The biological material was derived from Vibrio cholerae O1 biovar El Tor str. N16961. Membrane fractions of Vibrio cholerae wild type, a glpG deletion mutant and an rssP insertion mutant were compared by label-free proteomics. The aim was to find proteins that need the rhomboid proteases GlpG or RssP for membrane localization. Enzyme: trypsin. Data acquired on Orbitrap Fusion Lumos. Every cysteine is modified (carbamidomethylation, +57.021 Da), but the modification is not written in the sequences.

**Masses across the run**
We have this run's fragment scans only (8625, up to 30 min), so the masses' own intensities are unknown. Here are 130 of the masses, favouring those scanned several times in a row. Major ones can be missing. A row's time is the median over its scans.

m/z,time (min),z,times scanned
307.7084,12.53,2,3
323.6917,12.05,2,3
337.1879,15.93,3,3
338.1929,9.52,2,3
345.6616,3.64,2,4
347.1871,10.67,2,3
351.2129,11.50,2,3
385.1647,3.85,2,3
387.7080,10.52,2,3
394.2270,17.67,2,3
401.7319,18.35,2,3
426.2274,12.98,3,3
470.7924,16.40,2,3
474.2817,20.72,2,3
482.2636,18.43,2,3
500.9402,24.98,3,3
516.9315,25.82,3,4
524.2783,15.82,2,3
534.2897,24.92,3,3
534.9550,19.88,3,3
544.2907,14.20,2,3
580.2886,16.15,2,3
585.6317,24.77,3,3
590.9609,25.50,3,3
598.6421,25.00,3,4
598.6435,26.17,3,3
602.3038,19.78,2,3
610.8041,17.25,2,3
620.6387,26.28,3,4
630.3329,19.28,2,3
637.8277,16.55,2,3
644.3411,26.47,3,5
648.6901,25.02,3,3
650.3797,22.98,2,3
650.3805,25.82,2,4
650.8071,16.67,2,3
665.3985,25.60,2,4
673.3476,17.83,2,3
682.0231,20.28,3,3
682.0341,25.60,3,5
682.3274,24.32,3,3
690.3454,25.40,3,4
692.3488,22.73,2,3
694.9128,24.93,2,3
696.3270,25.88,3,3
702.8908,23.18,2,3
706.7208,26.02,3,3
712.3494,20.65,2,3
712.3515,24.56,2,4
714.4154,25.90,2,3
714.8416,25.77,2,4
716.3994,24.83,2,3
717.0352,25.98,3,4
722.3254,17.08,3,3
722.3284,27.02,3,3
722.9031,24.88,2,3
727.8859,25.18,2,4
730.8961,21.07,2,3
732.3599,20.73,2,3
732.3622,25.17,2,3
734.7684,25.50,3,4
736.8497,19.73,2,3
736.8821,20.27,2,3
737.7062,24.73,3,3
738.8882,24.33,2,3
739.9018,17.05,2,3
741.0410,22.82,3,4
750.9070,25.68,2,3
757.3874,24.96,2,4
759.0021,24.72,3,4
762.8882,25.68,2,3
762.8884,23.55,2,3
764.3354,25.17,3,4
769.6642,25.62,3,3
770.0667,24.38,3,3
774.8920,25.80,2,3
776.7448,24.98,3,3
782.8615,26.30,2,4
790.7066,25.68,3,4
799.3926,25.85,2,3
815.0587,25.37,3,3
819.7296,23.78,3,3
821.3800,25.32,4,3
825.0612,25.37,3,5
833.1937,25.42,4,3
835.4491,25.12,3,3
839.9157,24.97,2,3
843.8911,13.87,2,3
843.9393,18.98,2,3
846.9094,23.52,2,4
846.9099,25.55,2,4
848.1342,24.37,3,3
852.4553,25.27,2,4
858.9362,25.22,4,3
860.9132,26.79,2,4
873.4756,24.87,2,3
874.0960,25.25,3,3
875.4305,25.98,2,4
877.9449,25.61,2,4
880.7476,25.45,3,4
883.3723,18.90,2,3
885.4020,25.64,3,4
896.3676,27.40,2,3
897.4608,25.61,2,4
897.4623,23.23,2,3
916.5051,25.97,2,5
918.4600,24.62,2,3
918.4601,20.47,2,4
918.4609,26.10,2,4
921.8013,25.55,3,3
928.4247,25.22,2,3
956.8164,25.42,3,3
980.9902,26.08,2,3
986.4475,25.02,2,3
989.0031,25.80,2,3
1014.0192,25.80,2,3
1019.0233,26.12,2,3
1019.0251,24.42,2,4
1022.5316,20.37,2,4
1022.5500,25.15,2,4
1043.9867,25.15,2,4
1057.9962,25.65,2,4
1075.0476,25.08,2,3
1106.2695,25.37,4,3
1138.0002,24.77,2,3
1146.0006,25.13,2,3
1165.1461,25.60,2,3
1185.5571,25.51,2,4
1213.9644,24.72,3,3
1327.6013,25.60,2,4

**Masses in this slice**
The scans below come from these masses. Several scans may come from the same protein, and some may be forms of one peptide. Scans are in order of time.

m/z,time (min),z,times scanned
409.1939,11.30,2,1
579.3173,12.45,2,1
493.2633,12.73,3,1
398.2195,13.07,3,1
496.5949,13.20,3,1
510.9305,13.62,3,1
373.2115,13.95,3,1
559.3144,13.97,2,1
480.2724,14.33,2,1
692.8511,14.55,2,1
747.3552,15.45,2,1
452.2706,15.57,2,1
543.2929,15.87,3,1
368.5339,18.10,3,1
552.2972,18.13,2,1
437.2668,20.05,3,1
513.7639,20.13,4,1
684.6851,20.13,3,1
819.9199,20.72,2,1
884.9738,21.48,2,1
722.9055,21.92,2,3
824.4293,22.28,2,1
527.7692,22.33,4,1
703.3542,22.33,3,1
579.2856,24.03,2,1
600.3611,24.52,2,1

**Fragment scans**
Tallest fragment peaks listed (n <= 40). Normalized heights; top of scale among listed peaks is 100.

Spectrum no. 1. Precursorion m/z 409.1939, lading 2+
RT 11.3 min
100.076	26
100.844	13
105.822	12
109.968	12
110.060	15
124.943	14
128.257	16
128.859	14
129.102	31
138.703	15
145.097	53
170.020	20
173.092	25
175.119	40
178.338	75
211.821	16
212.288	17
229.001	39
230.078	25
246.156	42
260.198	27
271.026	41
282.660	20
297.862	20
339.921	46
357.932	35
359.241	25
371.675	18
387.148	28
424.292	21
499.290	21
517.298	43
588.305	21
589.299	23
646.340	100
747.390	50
Proposed sequence: DNNDLAR, probability 90%
Source protein: Protein HflC (hflC, Q9KV08)
Identified fragments: y1 at 175.12 | y2 at 246.16 | y3 at 359.24 | y5 at 588.31 | b2 at 230.08

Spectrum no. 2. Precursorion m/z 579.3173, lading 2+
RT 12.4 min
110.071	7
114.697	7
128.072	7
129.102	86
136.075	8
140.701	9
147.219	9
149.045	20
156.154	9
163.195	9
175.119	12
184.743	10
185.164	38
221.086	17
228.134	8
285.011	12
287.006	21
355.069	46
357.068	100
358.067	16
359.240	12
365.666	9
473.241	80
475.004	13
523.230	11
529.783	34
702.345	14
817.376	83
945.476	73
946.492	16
Proposed sequence: VLKDNNDLAR, probability 99%
Source protein: Protein HflC (hflC, Q9KV08)
Identified fragments: y1 at 175.12 | y3 at 359.24 | y6 at 702.35 | y7 at 817.38 | y8 at 945.48 | y8²⁺ at 473.24 | y9²⁺ at 529.78 | a2 at 185.16

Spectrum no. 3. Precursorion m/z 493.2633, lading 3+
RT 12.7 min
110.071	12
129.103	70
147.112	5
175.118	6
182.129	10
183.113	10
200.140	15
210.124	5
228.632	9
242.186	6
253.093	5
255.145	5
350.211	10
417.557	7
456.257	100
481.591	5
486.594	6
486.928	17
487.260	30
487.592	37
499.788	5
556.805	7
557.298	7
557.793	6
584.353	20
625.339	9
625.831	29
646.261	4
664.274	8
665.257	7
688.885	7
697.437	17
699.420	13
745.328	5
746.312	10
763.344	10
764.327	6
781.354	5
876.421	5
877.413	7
Proposed sequence: none found

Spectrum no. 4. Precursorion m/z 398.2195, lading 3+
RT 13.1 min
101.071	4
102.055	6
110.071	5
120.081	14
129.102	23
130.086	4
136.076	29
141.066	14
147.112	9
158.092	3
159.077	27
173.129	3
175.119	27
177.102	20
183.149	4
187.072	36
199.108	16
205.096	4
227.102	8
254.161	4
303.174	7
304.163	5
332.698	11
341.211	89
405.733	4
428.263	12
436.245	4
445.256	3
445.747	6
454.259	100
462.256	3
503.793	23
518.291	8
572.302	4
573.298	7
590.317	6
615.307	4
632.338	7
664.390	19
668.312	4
Proposed sequence: GEVPEPRPGVR, probability 99%
Source protein: Thiosulfate sulfurtransferase SseA, putative (VC_A0620, Q9KLX1)
Identified fragments: y1 at 175.12 | y4 at 428.26 | y6²⁺ at 341.21 | y7²⁺ at 405.73 | y8²⁺ at 454.26 | y8³⁺ at 303.17 | y9²⁺ at 503.79 | b2 at 187.07 | y1-NH3 at 158.09 | y6-NH3 at 664.39 | y6-NH3²⁺ at 332.70 | y8-H2O²⁺ at 445.26 | y8-NH3²⁺ at 445.75 | a2 at 159.08 | int. PE-CO at 199.11 | int. PE at 227.10 | int. PR at 254.16 | immonium E at 102.06

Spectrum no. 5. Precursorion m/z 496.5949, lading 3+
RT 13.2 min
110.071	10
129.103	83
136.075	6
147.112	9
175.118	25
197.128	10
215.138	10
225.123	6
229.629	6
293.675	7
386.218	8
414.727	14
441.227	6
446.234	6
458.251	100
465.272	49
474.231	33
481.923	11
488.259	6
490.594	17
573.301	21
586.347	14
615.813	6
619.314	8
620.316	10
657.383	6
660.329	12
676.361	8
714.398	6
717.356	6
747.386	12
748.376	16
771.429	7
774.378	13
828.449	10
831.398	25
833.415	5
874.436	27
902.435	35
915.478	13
Proposed sequence: TRSEVSGGGAKPWR, probability 99%
Source protein: Large ribosomal subunit protein uL4 (rplD, Q9KNY5)
Identified fragments: y1 at 175.12 | y3 at 458.25 | y3²⁺ at 229.63 | y4 at 586.35 | y4²⁺ at 293.68 | y5 at 657.38 | y6 at 714.40 | y7 at 771.43 | y7²⁺ at 386.22 | y8 at 828.45 | y8²⁺ at 414.73 | y9 at 915.48 | y12²⁺ at 615.81 | b4 at 474.23 | b5 at 573.30 | b6 at 660.33 | b7 at 717.36 | b8 at 774.38 | b9 at 831.40 | b10 at 902.44 | y3-NH3 at 441.23 | a4 at 446.23 | a10 at 874.44 | precursor-H2O³⁺ at 490.59

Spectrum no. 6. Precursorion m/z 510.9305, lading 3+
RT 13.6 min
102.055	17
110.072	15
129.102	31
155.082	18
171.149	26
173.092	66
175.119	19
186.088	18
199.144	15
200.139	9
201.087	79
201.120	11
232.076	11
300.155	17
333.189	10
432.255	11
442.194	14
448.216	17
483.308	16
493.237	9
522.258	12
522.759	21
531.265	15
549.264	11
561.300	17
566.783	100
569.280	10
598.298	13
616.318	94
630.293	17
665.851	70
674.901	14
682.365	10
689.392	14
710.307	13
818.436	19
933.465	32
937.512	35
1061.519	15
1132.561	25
Proposed sequence: AEVVAQDEKESGIR, probability 99%
Source protein: 3-dehydroquinate synthase (aroB, Q9KNV2)
Identified fragments: y1 at 175.12 | y4 at 432.26 | y5 at 561.30 | y6 at 689.39 | y7 at 818.44 | y8 at 933.47 | y9 at 1061.52 | y9²⁺ at 531.27 | y10 at 1132.56 | y10²⁺ at 566.78 | y11²⁺ at 616.32 | y12²⁺ at 665.85 | b2 at 201.09 | b3 at 300.16 | y9-H2O²⁺ at 522.26 | a2 at 173.09 | int. VV-CO at 171.15 | int. VV at 199.14 | immonium E at 102.06

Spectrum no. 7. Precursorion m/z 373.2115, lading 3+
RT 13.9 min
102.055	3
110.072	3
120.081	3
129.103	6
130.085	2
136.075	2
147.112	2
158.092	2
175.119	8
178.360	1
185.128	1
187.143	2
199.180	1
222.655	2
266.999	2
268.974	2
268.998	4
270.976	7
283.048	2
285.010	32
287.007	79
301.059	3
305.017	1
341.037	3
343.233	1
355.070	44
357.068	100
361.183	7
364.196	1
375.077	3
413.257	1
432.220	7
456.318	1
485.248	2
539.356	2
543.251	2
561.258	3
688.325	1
Proposed sequence: KLTLTEAGER, probability 90%
Source protein: Transcriptional regulator, LysR family (VC_1049, Q9KT56)
Identified fragments: y1 at 175.12 | y3 at 361.18 | y4 at 432.22 | y5 at 561.26 | b3 at 343.23 | b4 at 456.32 | y1-NH3 at 158.09 | y5-H2O at 543.25 | b5-H2O at 539.36 | immonium E at 102.06

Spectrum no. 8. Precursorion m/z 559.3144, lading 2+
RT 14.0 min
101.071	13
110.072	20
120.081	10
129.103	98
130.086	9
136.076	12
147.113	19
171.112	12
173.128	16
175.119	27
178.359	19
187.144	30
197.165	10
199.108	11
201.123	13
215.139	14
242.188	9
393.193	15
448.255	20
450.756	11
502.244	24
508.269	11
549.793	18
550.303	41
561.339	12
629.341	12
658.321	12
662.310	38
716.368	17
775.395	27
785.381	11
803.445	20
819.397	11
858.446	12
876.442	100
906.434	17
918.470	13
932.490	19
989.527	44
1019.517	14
Proposed sequence: KLTLTEAGER, probability 99%
Source protein: Transcriptional regulator, LysR family (VC_1049, Q9KT56)
Identified fragments: y1 at 175.12 | y6 at 662.31 | y7 at 775.40 | y8 at 876.44 | y9 at 989.53 | b2 at 242.19

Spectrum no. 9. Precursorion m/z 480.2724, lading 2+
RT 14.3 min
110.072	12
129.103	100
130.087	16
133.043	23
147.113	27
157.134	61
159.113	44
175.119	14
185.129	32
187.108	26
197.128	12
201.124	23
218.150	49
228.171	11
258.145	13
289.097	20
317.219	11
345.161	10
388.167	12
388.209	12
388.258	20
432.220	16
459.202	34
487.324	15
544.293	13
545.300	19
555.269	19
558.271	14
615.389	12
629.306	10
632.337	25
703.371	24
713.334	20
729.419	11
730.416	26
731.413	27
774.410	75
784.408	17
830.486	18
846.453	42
Proposed sequence: LACQVAVKA, probability 99%
Source protein: Na(+)-translocating NADH-quinone reductase subunit F (nqrF, Q9X4Q8)
Identified fragments: y2 at 218.15 | y3 at 317.22 | y4 at 388.26 | y5 at 487.32 | y6 at 615.39 | y7²⁺ at 388.21 | y8 at 846.45 | b2 at 185.13 | b3 at 345.16 | y2-NH3 at 201.12 | a2 at 157.13 | int. CQV at 388.17 | int. ACQV at 459.20 | immonium C(cam) at 133.04

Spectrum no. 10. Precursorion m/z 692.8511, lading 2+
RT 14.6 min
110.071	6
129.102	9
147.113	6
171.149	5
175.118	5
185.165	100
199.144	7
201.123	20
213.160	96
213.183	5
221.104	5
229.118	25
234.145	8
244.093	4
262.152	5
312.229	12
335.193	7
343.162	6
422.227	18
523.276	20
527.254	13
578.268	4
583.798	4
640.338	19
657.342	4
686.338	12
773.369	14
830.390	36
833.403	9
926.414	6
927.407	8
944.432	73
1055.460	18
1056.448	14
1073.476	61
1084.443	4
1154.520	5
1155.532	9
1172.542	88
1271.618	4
Proposed sequence: LVVENGSYTSTSK, probability 99%
Source protein: Transcriptional regulator, LysR family (VC_1049, Q9KT56)
Identified fragments: y1 at 147.11 | y2 at 234.15 | y3 at 335.19 | y4 at 422.23 | y5 at 523.28 | y6 at 686.34 | y7 at 773.37 | y8 at 830.39 | y9 at 944.43 | y10 at 1073.48 | y11 at 1172.54 | y12 at 1271.62 | b2 at 213.16 | b3 at 312.23 | y1-H2O at 129.10 | y9-NH3 at 927.41 | y10-H2O at 1055.46 | y10-NH3 at 1056.45 | y11-NH3²⁺ at 578.27 | a2 at 185.17 | int. VV-CO at 171.15 | int. VV at 199.14 | int. VE-CO at 201.12 | int. VE at 229.12 | int. EN at 244.09 | int. VEN at 343.16

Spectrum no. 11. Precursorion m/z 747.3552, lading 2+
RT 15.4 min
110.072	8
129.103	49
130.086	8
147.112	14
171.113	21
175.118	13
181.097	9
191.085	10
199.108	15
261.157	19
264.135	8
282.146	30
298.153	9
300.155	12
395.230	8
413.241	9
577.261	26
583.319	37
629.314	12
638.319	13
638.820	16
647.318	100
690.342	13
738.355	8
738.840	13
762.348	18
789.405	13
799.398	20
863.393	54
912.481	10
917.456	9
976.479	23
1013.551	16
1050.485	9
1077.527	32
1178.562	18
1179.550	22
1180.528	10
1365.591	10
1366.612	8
Proposed sequence: KWECTVISNDNK, probability 99%
Source protein: Na(+)-translocating NADH-quinone reductase subunit F (nqrF, Q9X4Q8)
Identified fragments: y1 at 147.11 | y2 at 261.16 | y5 at 577.26 | y6 at 690.34 | y7 at 789.41 | y9 at 1050.49 | y10 at 1179.55 | y11 at 1365.59 | b7 at 917.46 | y1-H2O at 129.10 | y1-NH3 at 130.09 | b2-NH3 at 298.15 | precursor-H2O²⁺ at 738.36 | precursor-NH3²⁺ at 738.84

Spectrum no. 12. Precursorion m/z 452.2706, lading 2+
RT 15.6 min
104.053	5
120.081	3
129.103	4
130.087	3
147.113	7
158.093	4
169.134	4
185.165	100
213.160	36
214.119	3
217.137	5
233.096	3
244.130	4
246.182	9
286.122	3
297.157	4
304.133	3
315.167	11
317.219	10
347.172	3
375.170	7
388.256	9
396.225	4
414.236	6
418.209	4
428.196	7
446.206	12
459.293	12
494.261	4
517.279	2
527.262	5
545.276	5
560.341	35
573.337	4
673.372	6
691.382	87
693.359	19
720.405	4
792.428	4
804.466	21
Proposed sequence: VLMTAAAVK, probability 99%
Source protein: Large ribosomal subunit protein uL4 (rplD, Q9KNY5)
Identified fragments: y1 at 147.11 | y2 at 246.18 | y3 at 317.22 | y4 at 388.26 | y5 at 459.29 | y6 at 560.34 | y7 at 691.38 | y8 at 804.47 | b2 at 213.16 | y1-H2O at 129.10 | y1-NH3 at 130.09 | y7-H2O at 673.37 | a2 at 185.17 | int. AAA at 214.12 | int. MT at 233.10 | int. TAA at 244.13 | int. MTA-H2O at 286.12 | int. MTA at 304.13 | int. TAAA at 315.17 | int. MTAA at 375.17 | immonium M at 104.05

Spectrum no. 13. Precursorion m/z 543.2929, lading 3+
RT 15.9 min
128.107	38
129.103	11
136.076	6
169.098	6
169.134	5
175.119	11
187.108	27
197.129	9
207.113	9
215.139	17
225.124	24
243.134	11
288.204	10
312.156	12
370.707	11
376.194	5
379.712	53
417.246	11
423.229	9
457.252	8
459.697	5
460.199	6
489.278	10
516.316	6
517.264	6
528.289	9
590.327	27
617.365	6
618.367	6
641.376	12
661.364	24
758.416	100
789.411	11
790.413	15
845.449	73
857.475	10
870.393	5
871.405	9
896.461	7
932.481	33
Proposed sequence: no reliable match

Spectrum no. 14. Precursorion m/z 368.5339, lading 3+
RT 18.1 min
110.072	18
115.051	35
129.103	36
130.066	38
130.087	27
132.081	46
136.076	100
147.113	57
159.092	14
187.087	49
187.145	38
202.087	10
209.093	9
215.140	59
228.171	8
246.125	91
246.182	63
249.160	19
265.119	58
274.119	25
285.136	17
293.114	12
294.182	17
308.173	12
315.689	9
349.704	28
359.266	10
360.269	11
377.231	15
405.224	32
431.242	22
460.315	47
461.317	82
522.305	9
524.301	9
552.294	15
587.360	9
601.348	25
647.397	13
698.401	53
Proposed sequence: IYEPGLHFK, probability 99%
Source protein: Protein HflC (hflC, Q9KV08)
Identified fragments: y1 at 147.11 | y2 at 294.18 | y3 at 431.24 | y5 at 601.35 | y6 at 698.40 | y6²⁺ at 349.70 | y1-H2O at 129.10 | y1-NH3 at 130.09 | y7-H2O²⁺ at 405.22 | a2 at 249.16 | int. GLH at 308.17 | int. PGLHF at 552.29 | immonium H at 110.07 | immonium Y at 136.08

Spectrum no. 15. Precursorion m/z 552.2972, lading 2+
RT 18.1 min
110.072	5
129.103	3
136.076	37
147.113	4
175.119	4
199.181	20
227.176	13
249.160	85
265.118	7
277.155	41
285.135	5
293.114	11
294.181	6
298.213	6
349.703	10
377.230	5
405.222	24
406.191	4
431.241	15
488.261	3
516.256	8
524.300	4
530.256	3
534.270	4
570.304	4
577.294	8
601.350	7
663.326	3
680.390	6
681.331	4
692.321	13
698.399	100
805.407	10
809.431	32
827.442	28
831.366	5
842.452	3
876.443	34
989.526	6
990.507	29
Same neutral mass as scan 14, in a different charge state and at about the same time. The peaks in common include that scan's y1, y2, y3, y5, y6 and y6²⁺.
Proposed sequence: IYEPGLHFK, probability 99%
Source protein: Protein HflC (hflC, Q9KV08)
Identified fragments: y1 at 147.11 | y2 at 294.18 | y3 at 431.24 | y5 at 601.35 | y6 at 698.40 | y6²⁺ at 349.70 | y7 at 827.44 | y8 at 990.51 | b2 at 277.16 | y1-H2O at 129.10 | y7-H2O at 809.43 | y7-H2O²⁺ at 405.22 | a2 at 249.16 | int. YE-CO at 265.12 | int. HF at 285.14 | int. YE at 293.11 | immonium H at 110.07 | immonium Y at 136.08

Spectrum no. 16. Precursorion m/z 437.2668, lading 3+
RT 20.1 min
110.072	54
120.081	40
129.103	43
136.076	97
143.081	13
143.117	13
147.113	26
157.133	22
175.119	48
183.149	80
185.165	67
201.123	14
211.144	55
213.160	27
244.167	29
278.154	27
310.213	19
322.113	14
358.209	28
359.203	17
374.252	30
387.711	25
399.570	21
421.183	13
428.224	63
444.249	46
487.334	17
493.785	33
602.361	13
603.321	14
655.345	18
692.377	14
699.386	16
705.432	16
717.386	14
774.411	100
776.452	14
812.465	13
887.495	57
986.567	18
Proposed sequence: LPIVIGDDIAKR, probability 99%
Source protein: DUF1496 domain-containing protein (VC_1744, Q9KR98)
Identified fragments: y1 at 175.12 | y3 at 374.25 | y4 at 487.33 | y5 at 602.36 | y6 at 717.39 | y6²⁺ at 359.20 | y7 at 774.41 | y7²⁺ at 387.71 | y8 at 887.50 | y8²⁺ at 444.25 | y9 at 986.57 | y9²⁺ at 493.79 | y11³⁺ at 399.57 | b2 at 211.14 | y6-H2O at 699.39 | a2 at 183.15 | int. IV-CO at 185.17 | int. IV at 213.16 | int. PIV at 310.21

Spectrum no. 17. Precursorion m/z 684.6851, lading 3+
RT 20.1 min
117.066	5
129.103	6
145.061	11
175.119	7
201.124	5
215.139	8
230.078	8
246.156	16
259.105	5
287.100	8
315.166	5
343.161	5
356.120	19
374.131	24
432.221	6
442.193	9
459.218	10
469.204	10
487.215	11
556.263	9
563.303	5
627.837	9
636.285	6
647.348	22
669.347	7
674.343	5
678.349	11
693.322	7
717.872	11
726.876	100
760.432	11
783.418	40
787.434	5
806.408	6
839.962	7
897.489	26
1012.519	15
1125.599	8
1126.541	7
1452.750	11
Proposed sequence: SGGGDILPTELDHISKGEAR, probability 99%
Source protein: Na(+)-translocating NADH-quinone reductase subunit F (nqrF, Q9X4Q8)
Identified fragments: y1 at 175.12 | y2 at 246.16 | y4 at 432.22 | y6 at 647.35 | y7 at 760.43 | y8 at 897.49 | y9 at 1012.52 | y10 at 1125.60 | y10²⁺ at 563.30 | y12²⁺ at 678.35 | y13 at 1452.75 | y13²⁺ at 726.88 | y14²⁺ at 783.42 | y15²⁺ at 839.96 | b2 at 145.06 | b4 at 259.11 | b5 at 374.13 | b6 at 487.22 | y12-H2O²⁺ at 669.35 | y13-H2O²⁺ at 717.87 | b5-H2O at 356.12 | b6-H2O at 469.20 | a2 at 117.07 | a6 at 459.22 | int. IS at 201.12 | int. GGD at 230.08 | int. GGGD at 287.10 | int. KGE at 315.17 | int. GGDI at 343.16 | int. PTELD at 556.26 | int. PTELDH at 693.32

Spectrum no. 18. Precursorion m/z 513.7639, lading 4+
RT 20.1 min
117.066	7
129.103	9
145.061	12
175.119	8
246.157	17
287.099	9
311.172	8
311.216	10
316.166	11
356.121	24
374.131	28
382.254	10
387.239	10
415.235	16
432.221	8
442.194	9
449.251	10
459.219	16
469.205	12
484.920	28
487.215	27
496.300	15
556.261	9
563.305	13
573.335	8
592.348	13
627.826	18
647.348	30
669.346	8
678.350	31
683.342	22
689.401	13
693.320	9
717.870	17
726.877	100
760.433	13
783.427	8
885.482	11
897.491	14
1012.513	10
Same neutral mass as scan 17, in a different charge state and at about the same time. Recurring here: scan 17's y4, y6, y7, y8, y9, y10²⁺, y12²⁺ and y13²⁺.
Proposed sequence: SGGGDILPTELDHISKGEAR, probability 99%
Source protein: Na(+)-translocating NADH-quinone reductase subunit F (nqrF, Q9X4Q8)
Identified fragments: y1 at 175.12 | y2 at 246.16 | y4 at 432.22 | y6 at 647.35 | y7 at 760.43 | y8 at 897.49 | y8²⁺ at 449.25 | y9 at 1012.51 | y10²⁺ at 563.31 | y11²⁺ at 627.83 | y12²⁺ at 678.35 | y13²⁺ at 726.88 | y13³⁺ at 484.92 | b2 at 145.06 | b5 at 374.13 | b6 at 487.22 | y12-H2O²⁺ at 669.35 | y13-H2O²⁺ at 717.87 | b5-H2O at 356.12 | b6-H2O at 469.21 | a2 at 117.07 | a6 at 459.22 | int. GGGD at 287.10 | int. PTELD at 556.26 | int. PTELDH at 693.32

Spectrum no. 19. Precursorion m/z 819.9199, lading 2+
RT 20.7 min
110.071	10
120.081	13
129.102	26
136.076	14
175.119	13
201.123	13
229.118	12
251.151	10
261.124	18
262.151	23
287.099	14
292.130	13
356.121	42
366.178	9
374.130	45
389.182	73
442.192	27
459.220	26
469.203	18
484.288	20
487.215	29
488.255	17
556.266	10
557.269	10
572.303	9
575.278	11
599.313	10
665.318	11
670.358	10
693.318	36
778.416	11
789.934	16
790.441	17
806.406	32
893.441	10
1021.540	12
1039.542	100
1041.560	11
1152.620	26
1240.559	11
Compared with scan 18, the neutral mass is about 413.20 Da lighter. Shared peaks include that scan's b5 and b6. Shifted by that mass: that scan's y8 to 484.29 (y4 here), y9 to 599.31 (y5 here).
Proposed sequence: SGGGDILPTELDHISK, probability 90%
Source protein: Na(+)-translocating NADH-quinone reductase subunit F (nqrF, Q9X4Q8)
Identified fragments: y4 at 484.29 | y5 at 599.31 | y9 at 1039.54 | y10 at 1152.62 | b5 at 374.13 | b6 at 487.22 | y1-H2O at 129.10 | y9-H2O at 1021.54 | b5-H2O at 356.12 | b6-H2O at 469.20 | a6 at 459.22 | int. GGGD at 287.10 | int. LDH at 366.18 | int. PTELDH at 693.32 | immonium H at 110.07

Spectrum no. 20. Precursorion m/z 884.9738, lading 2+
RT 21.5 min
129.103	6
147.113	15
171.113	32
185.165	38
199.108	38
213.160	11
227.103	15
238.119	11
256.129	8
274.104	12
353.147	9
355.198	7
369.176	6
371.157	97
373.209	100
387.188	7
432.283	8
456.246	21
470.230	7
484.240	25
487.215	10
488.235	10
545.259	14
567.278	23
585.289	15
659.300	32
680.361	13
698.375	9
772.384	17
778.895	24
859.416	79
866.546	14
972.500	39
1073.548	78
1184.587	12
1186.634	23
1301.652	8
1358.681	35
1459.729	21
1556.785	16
Proposed sequence: LVPTGDITISINGDPEK, probability 99%
Source protein: Na(+)-translocating NADH-quinone reductase subunit F (nqrF, Q9X4Q8)
Identified fragments: y1 at 147.11 | y3 at 373.21 | y4 at 488.24 | y5 at 545.26 | y6 at 659.30 | y7 at 772.38 | y8 at 859.42 | y9 at 972.50 | y10 at 1073.55 | y11 at 1186.63 | y12 at 1301.65 | y13 at 1358.68 | y14 at 1459.73 | y15 at 1556.79 | y15²⁺ at 778.90 | b2 at 213.16 | y1-H2O at 129.10 | y3-H2O at 355.20 | y4-H2O at 470.23 | a2 at 185.17 | int. PT-CO at 171.11 | int. PT at 199.11 | int. PE at 227.10 | int. PTG-H2O at 238.12 | int. PTG at 256.13 | int. TGD at 274.10 | int. PTGD at 371.16 | int. TGDI at 387.19 | int. PTGDI at 484.24 | int. PTGDIT at 585.29

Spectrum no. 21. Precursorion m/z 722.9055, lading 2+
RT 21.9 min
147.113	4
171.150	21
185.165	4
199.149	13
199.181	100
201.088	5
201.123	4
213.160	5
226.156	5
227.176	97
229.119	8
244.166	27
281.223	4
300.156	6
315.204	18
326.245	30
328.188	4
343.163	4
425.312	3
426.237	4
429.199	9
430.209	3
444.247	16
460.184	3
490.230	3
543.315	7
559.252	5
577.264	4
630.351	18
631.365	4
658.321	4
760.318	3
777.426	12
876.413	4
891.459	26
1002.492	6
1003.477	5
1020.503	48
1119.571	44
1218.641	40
Proposed sequence: LIVVENFSVEAPK, probability 99%
Source protein: Large ribosomal subunit protein uL4 (rplD, Q9KNY5)
Identified fragments: y1 at 147.11 | y2 at 244.17 | y3 at 315.20 | y4 at 444.25 | y5 at 543.32 | y6 at 630.35 | y8 at 891.46 | y9 at 1020.50 | y10 at 1119.57 | y11 at 1218.64 | b2 at 227.18 | b3 at 326.25 | b4 at 425.31 | y2-H2O at 226.16 | y4-H2O at 426.24 | y9-H2O at 1002.49 | y9-NH3 at 1003.48 | a2 at 199.18 | int. IV-CO at 185.17 | int. EA at 201.09 | int. VE-CO at 201.12 | int. IV at 213.16 | int. VE at 229.12 | int. VEA at 300.16 | int. VVE at 328.19 | int. VEN at 343.16 | int. VENF at 490.23

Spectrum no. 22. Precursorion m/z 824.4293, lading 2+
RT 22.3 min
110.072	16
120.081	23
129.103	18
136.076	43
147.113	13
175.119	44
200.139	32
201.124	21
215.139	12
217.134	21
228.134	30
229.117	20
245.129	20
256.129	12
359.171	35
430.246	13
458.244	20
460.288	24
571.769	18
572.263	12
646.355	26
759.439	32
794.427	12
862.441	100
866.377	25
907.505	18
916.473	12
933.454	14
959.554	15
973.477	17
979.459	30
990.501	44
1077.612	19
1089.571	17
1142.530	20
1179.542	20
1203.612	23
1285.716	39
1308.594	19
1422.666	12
Proposed sequence: ISPFNVQPFNTVER, probability 90%
Source protein: Peptide ABC transporter, periplasmic peptide-binding protein (VC_1680, Q9KRG2)
Identified fragments: y1 at 175.12 | y7 at 862.44 | y8 at 990.50 | y9 at 1089.57 | y10 at 1203.61 | b2 at 201.12 | y8-NH3 at 973.48 | int. PFN at 359.17 | immonium F at 120.08

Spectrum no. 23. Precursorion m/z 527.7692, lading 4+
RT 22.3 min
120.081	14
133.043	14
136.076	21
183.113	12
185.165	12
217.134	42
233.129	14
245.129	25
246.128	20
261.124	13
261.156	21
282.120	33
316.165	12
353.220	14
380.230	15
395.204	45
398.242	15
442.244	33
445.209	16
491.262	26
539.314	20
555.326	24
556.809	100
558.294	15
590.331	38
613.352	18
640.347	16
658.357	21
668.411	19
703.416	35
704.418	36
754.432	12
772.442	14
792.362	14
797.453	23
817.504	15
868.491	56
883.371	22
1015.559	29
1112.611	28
Proposed sequence: SGHIPGSSCLPFAELITGHK, probability 99%
Source protein: Thiosulfate sulfurtransferase SseA, putative (VC_A0620, Q9KLX1)
Identified fragments: y4 at 442.24 | y5 at 555.33 | y6 at 668.41 | y7 at 797.45 | y8 at 868.49 | y9 at 1015.56 | y10 at 1112.61 | y10²⁺ at 556.81 | y11²⁺ at 613.35 | b3 at 282.12 | b4 at 395.20 | b9 at 883.37 | int. PF-CO at 217.13 | int. PF at 245.13 | int. PFA at 316.17 | int. PFAE at 445.21 | int. PFAEL at 558.29 | immonium F at 120.08 | immonium C(cam) at 133.04

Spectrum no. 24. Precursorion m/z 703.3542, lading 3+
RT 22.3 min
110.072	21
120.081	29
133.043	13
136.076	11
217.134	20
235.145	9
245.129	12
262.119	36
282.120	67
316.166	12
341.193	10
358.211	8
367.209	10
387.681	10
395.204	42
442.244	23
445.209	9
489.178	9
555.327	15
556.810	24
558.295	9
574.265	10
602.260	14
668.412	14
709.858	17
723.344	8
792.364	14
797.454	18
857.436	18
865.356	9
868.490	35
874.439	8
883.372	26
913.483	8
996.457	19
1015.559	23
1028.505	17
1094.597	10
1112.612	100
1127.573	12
Same neutral mass as scan 23, at another charge and at about the same time. Shared peaks include scan 23's y4, y5, y6, y7, y8, y9, y10 and y10²⁺.
Proposed sequence: SGHIPGSSCLPFAELITGHK, probability 90%
Source protein: Thiosulfate sulfurtransferase SseA, putative (VC_A0620, Q9KLX1)
Identified fragments: y3 at 341.19 | y4 at 442.24 | y5 at 555.33 | y6 at 668.41 | y7 at 797.45 | y8 at 868.49 | y9 at 1015.56 | y10 at 1112.61 | y10²⁺ at 556.81 | y16²⁺ at 857.44 | b3 at 282.12 | b4 at 395.20 | b8 at 723.34 | b9 at 883.37 | b10 at 996.46 | y10-H2O at 1094.60 | b9-H2O at 865.36 | a4 at 367.21 | int. PF-CO at 217.13 | int. PF at 245.13 | int. PFA at 316.17 | int. LPF at 358.21 | int. PFAE at 445.21 | int. PGSSC at 489.18 | int. PFAEL at 558.30 | int. PGSSCL at 602.26 | immonium H at 110.07 | immonium F at 120.08 | immonium C(cam) at 133.04

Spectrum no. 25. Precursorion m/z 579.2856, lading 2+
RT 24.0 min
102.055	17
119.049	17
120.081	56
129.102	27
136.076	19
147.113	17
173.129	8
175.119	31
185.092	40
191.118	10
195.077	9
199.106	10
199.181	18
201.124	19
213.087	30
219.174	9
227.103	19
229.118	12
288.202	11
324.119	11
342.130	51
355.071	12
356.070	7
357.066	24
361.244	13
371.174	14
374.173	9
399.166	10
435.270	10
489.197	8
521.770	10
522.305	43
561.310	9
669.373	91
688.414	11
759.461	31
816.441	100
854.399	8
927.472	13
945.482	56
Proposed sequence: DPEFFSFLR, probability 99%
Source protein: Protein HflC (hflC, Q9KV08)
Identified fragments: y1 at 175.12 | y2 at 288.20 | y3 at 435.27 | y4 at 522.31 | y5 at 669.37 | y6 at 816.44 | y7 at 945.48 | y8²⁺ at 521.77 | b2 at 213.09 | b3 at 342.13 | b4 at 489.20 | y7-H2O at 927.47 | b2-H2O at 195.08 | b3-H2O at 324.12 | a2 at 185.09 | int. PE-CO at 199.11 | int. PE at 227.10 | int. PEF at 374.17 | immonium E at 102.06 | immonium F at 120.08

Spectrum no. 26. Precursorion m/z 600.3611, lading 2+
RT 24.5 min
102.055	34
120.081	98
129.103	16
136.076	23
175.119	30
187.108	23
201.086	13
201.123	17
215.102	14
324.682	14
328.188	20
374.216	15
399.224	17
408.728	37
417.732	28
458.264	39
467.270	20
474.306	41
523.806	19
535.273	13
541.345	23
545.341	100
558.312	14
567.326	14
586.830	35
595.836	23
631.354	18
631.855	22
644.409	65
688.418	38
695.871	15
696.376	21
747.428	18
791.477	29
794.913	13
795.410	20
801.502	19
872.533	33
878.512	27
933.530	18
Proposed sequence: DVIALFGLVPR, probability 99%
Source protein: DOPA-dioxygenase-related protein (VC_0788, Q9KTU9)
Identified fragments: y1 at 175.12 | y5 at 541.35 | y6 at 688.42 | y7 at 801.50 | y8 at 872.53 | b2 at 215.10 | b3 at 328.19 | b4 at 399.22 | a2 at 187.11 | immonium F at 120.08

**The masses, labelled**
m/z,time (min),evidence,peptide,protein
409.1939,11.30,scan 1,DNNDLAR,hflC
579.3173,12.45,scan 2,VLKDNNDLAR,hflC
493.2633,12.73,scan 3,not assigned,-
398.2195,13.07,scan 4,GEVPEPRPGVR,"Thiosulfate sulfurtransferase SseA, putative (Q9KLX1)"
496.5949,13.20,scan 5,TRSEVSGGGAKPWR,rplD
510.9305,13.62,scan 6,AEVVAQDEKESGIR,aroB
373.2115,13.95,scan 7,KLTLTEAGER,"Transcriptional regulator, LysR family (Q9KT56)"
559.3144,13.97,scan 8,KLTLTEAGER,"Transcriptional regulator, LysR family (Q9KT56)"
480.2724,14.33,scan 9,LACQVAVKA,nqrF
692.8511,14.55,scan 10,LVVENGSYTSTSK,"Transcriptional regulator, LysR family (Q9KT56)"
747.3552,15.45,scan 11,KWECTVISNDNK,nqrF
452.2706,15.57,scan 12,VLMTAAAVK,rplD
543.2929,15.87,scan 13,not assigned,-
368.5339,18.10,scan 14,IYEPGLHFK,hflC
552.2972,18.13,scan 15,IYEPGLHFK,hflC
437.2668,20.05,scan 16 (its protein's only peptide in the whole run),LPIVIGDDIAKR,DUF1496 domain-containing protein (Q9KR98) (rests on one peptide)
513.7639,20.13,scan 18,SGGGDILPTELDHISKGEAR,nqrF
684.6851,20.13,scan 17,SGGGDILPTELDHISKGEAR,nqrF
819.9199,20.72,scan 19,SGGGDILPTELDHISK,nqrF
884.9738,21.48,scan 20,LVPTGDITISINGDPEK,nqrF
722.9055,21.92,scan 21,LIVVENFSVEAPK,rplD
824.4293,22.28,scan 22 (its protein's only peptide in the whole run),ISPFNVQPFNTVER,"Peptide ABC transporter, periplasmic peptide-binding protein (Q9KRG2) (rests on one peptide)"
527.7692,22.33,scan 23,SGHIPGSSCLPFAELITGHK,"Thiosulfate sulfurtransferase SseA, putative (Q9KLX1)"
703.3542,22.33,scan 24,SGHIPGSSCLPFAELITGHK,"Thiosulfate sulfurtransferase SseA, putative (Q9KLX1)"
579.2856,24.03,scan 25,DPEFFSFLR,hflC
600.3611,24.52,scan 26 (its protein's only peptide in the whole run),DVIALFGLVPR,DOPA-dioxygenase-related protein (Q9KTU9) (rests on one peptide)

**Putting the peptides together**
- Scans 1, 2, 14, 15 and 25: 4 peptides of Protein HflC (hflC, Q9KV08). These scans cover residues 37-55 and 281-289 of its 326 residues.
- Scans 4, 23 and 24: 2 peptides of Thiosulfate sulfurtransferase SseA, putative (VC_A0620, Q9KLX1). These scans cover residues 180-210 of its 276 residues.
- Scans 5, 12 and 21: 3 peptides of Large ribosomal subunit protein uL4 (rplD, Q9KNY5). These scans cover residues 47-60, 117-129 and 185-193 of its 200 residues.
- Scans 7, 8 and 10: 2 peptides of Transcriptional regulator, LysR family (VC_1049, Q9KT56). These scans cover residues 19-31 and 62-71 of its 299 residues.
- Scans 9, 11, 17, 18, 19 and 20: 5 peptides of Na(+)-translocating NADH-quinone reductase subunit F (nqrF, Q9X4Q8). These scans cover residues 29-45, 85-104, 109-117 and 132-143 of its 408 residues.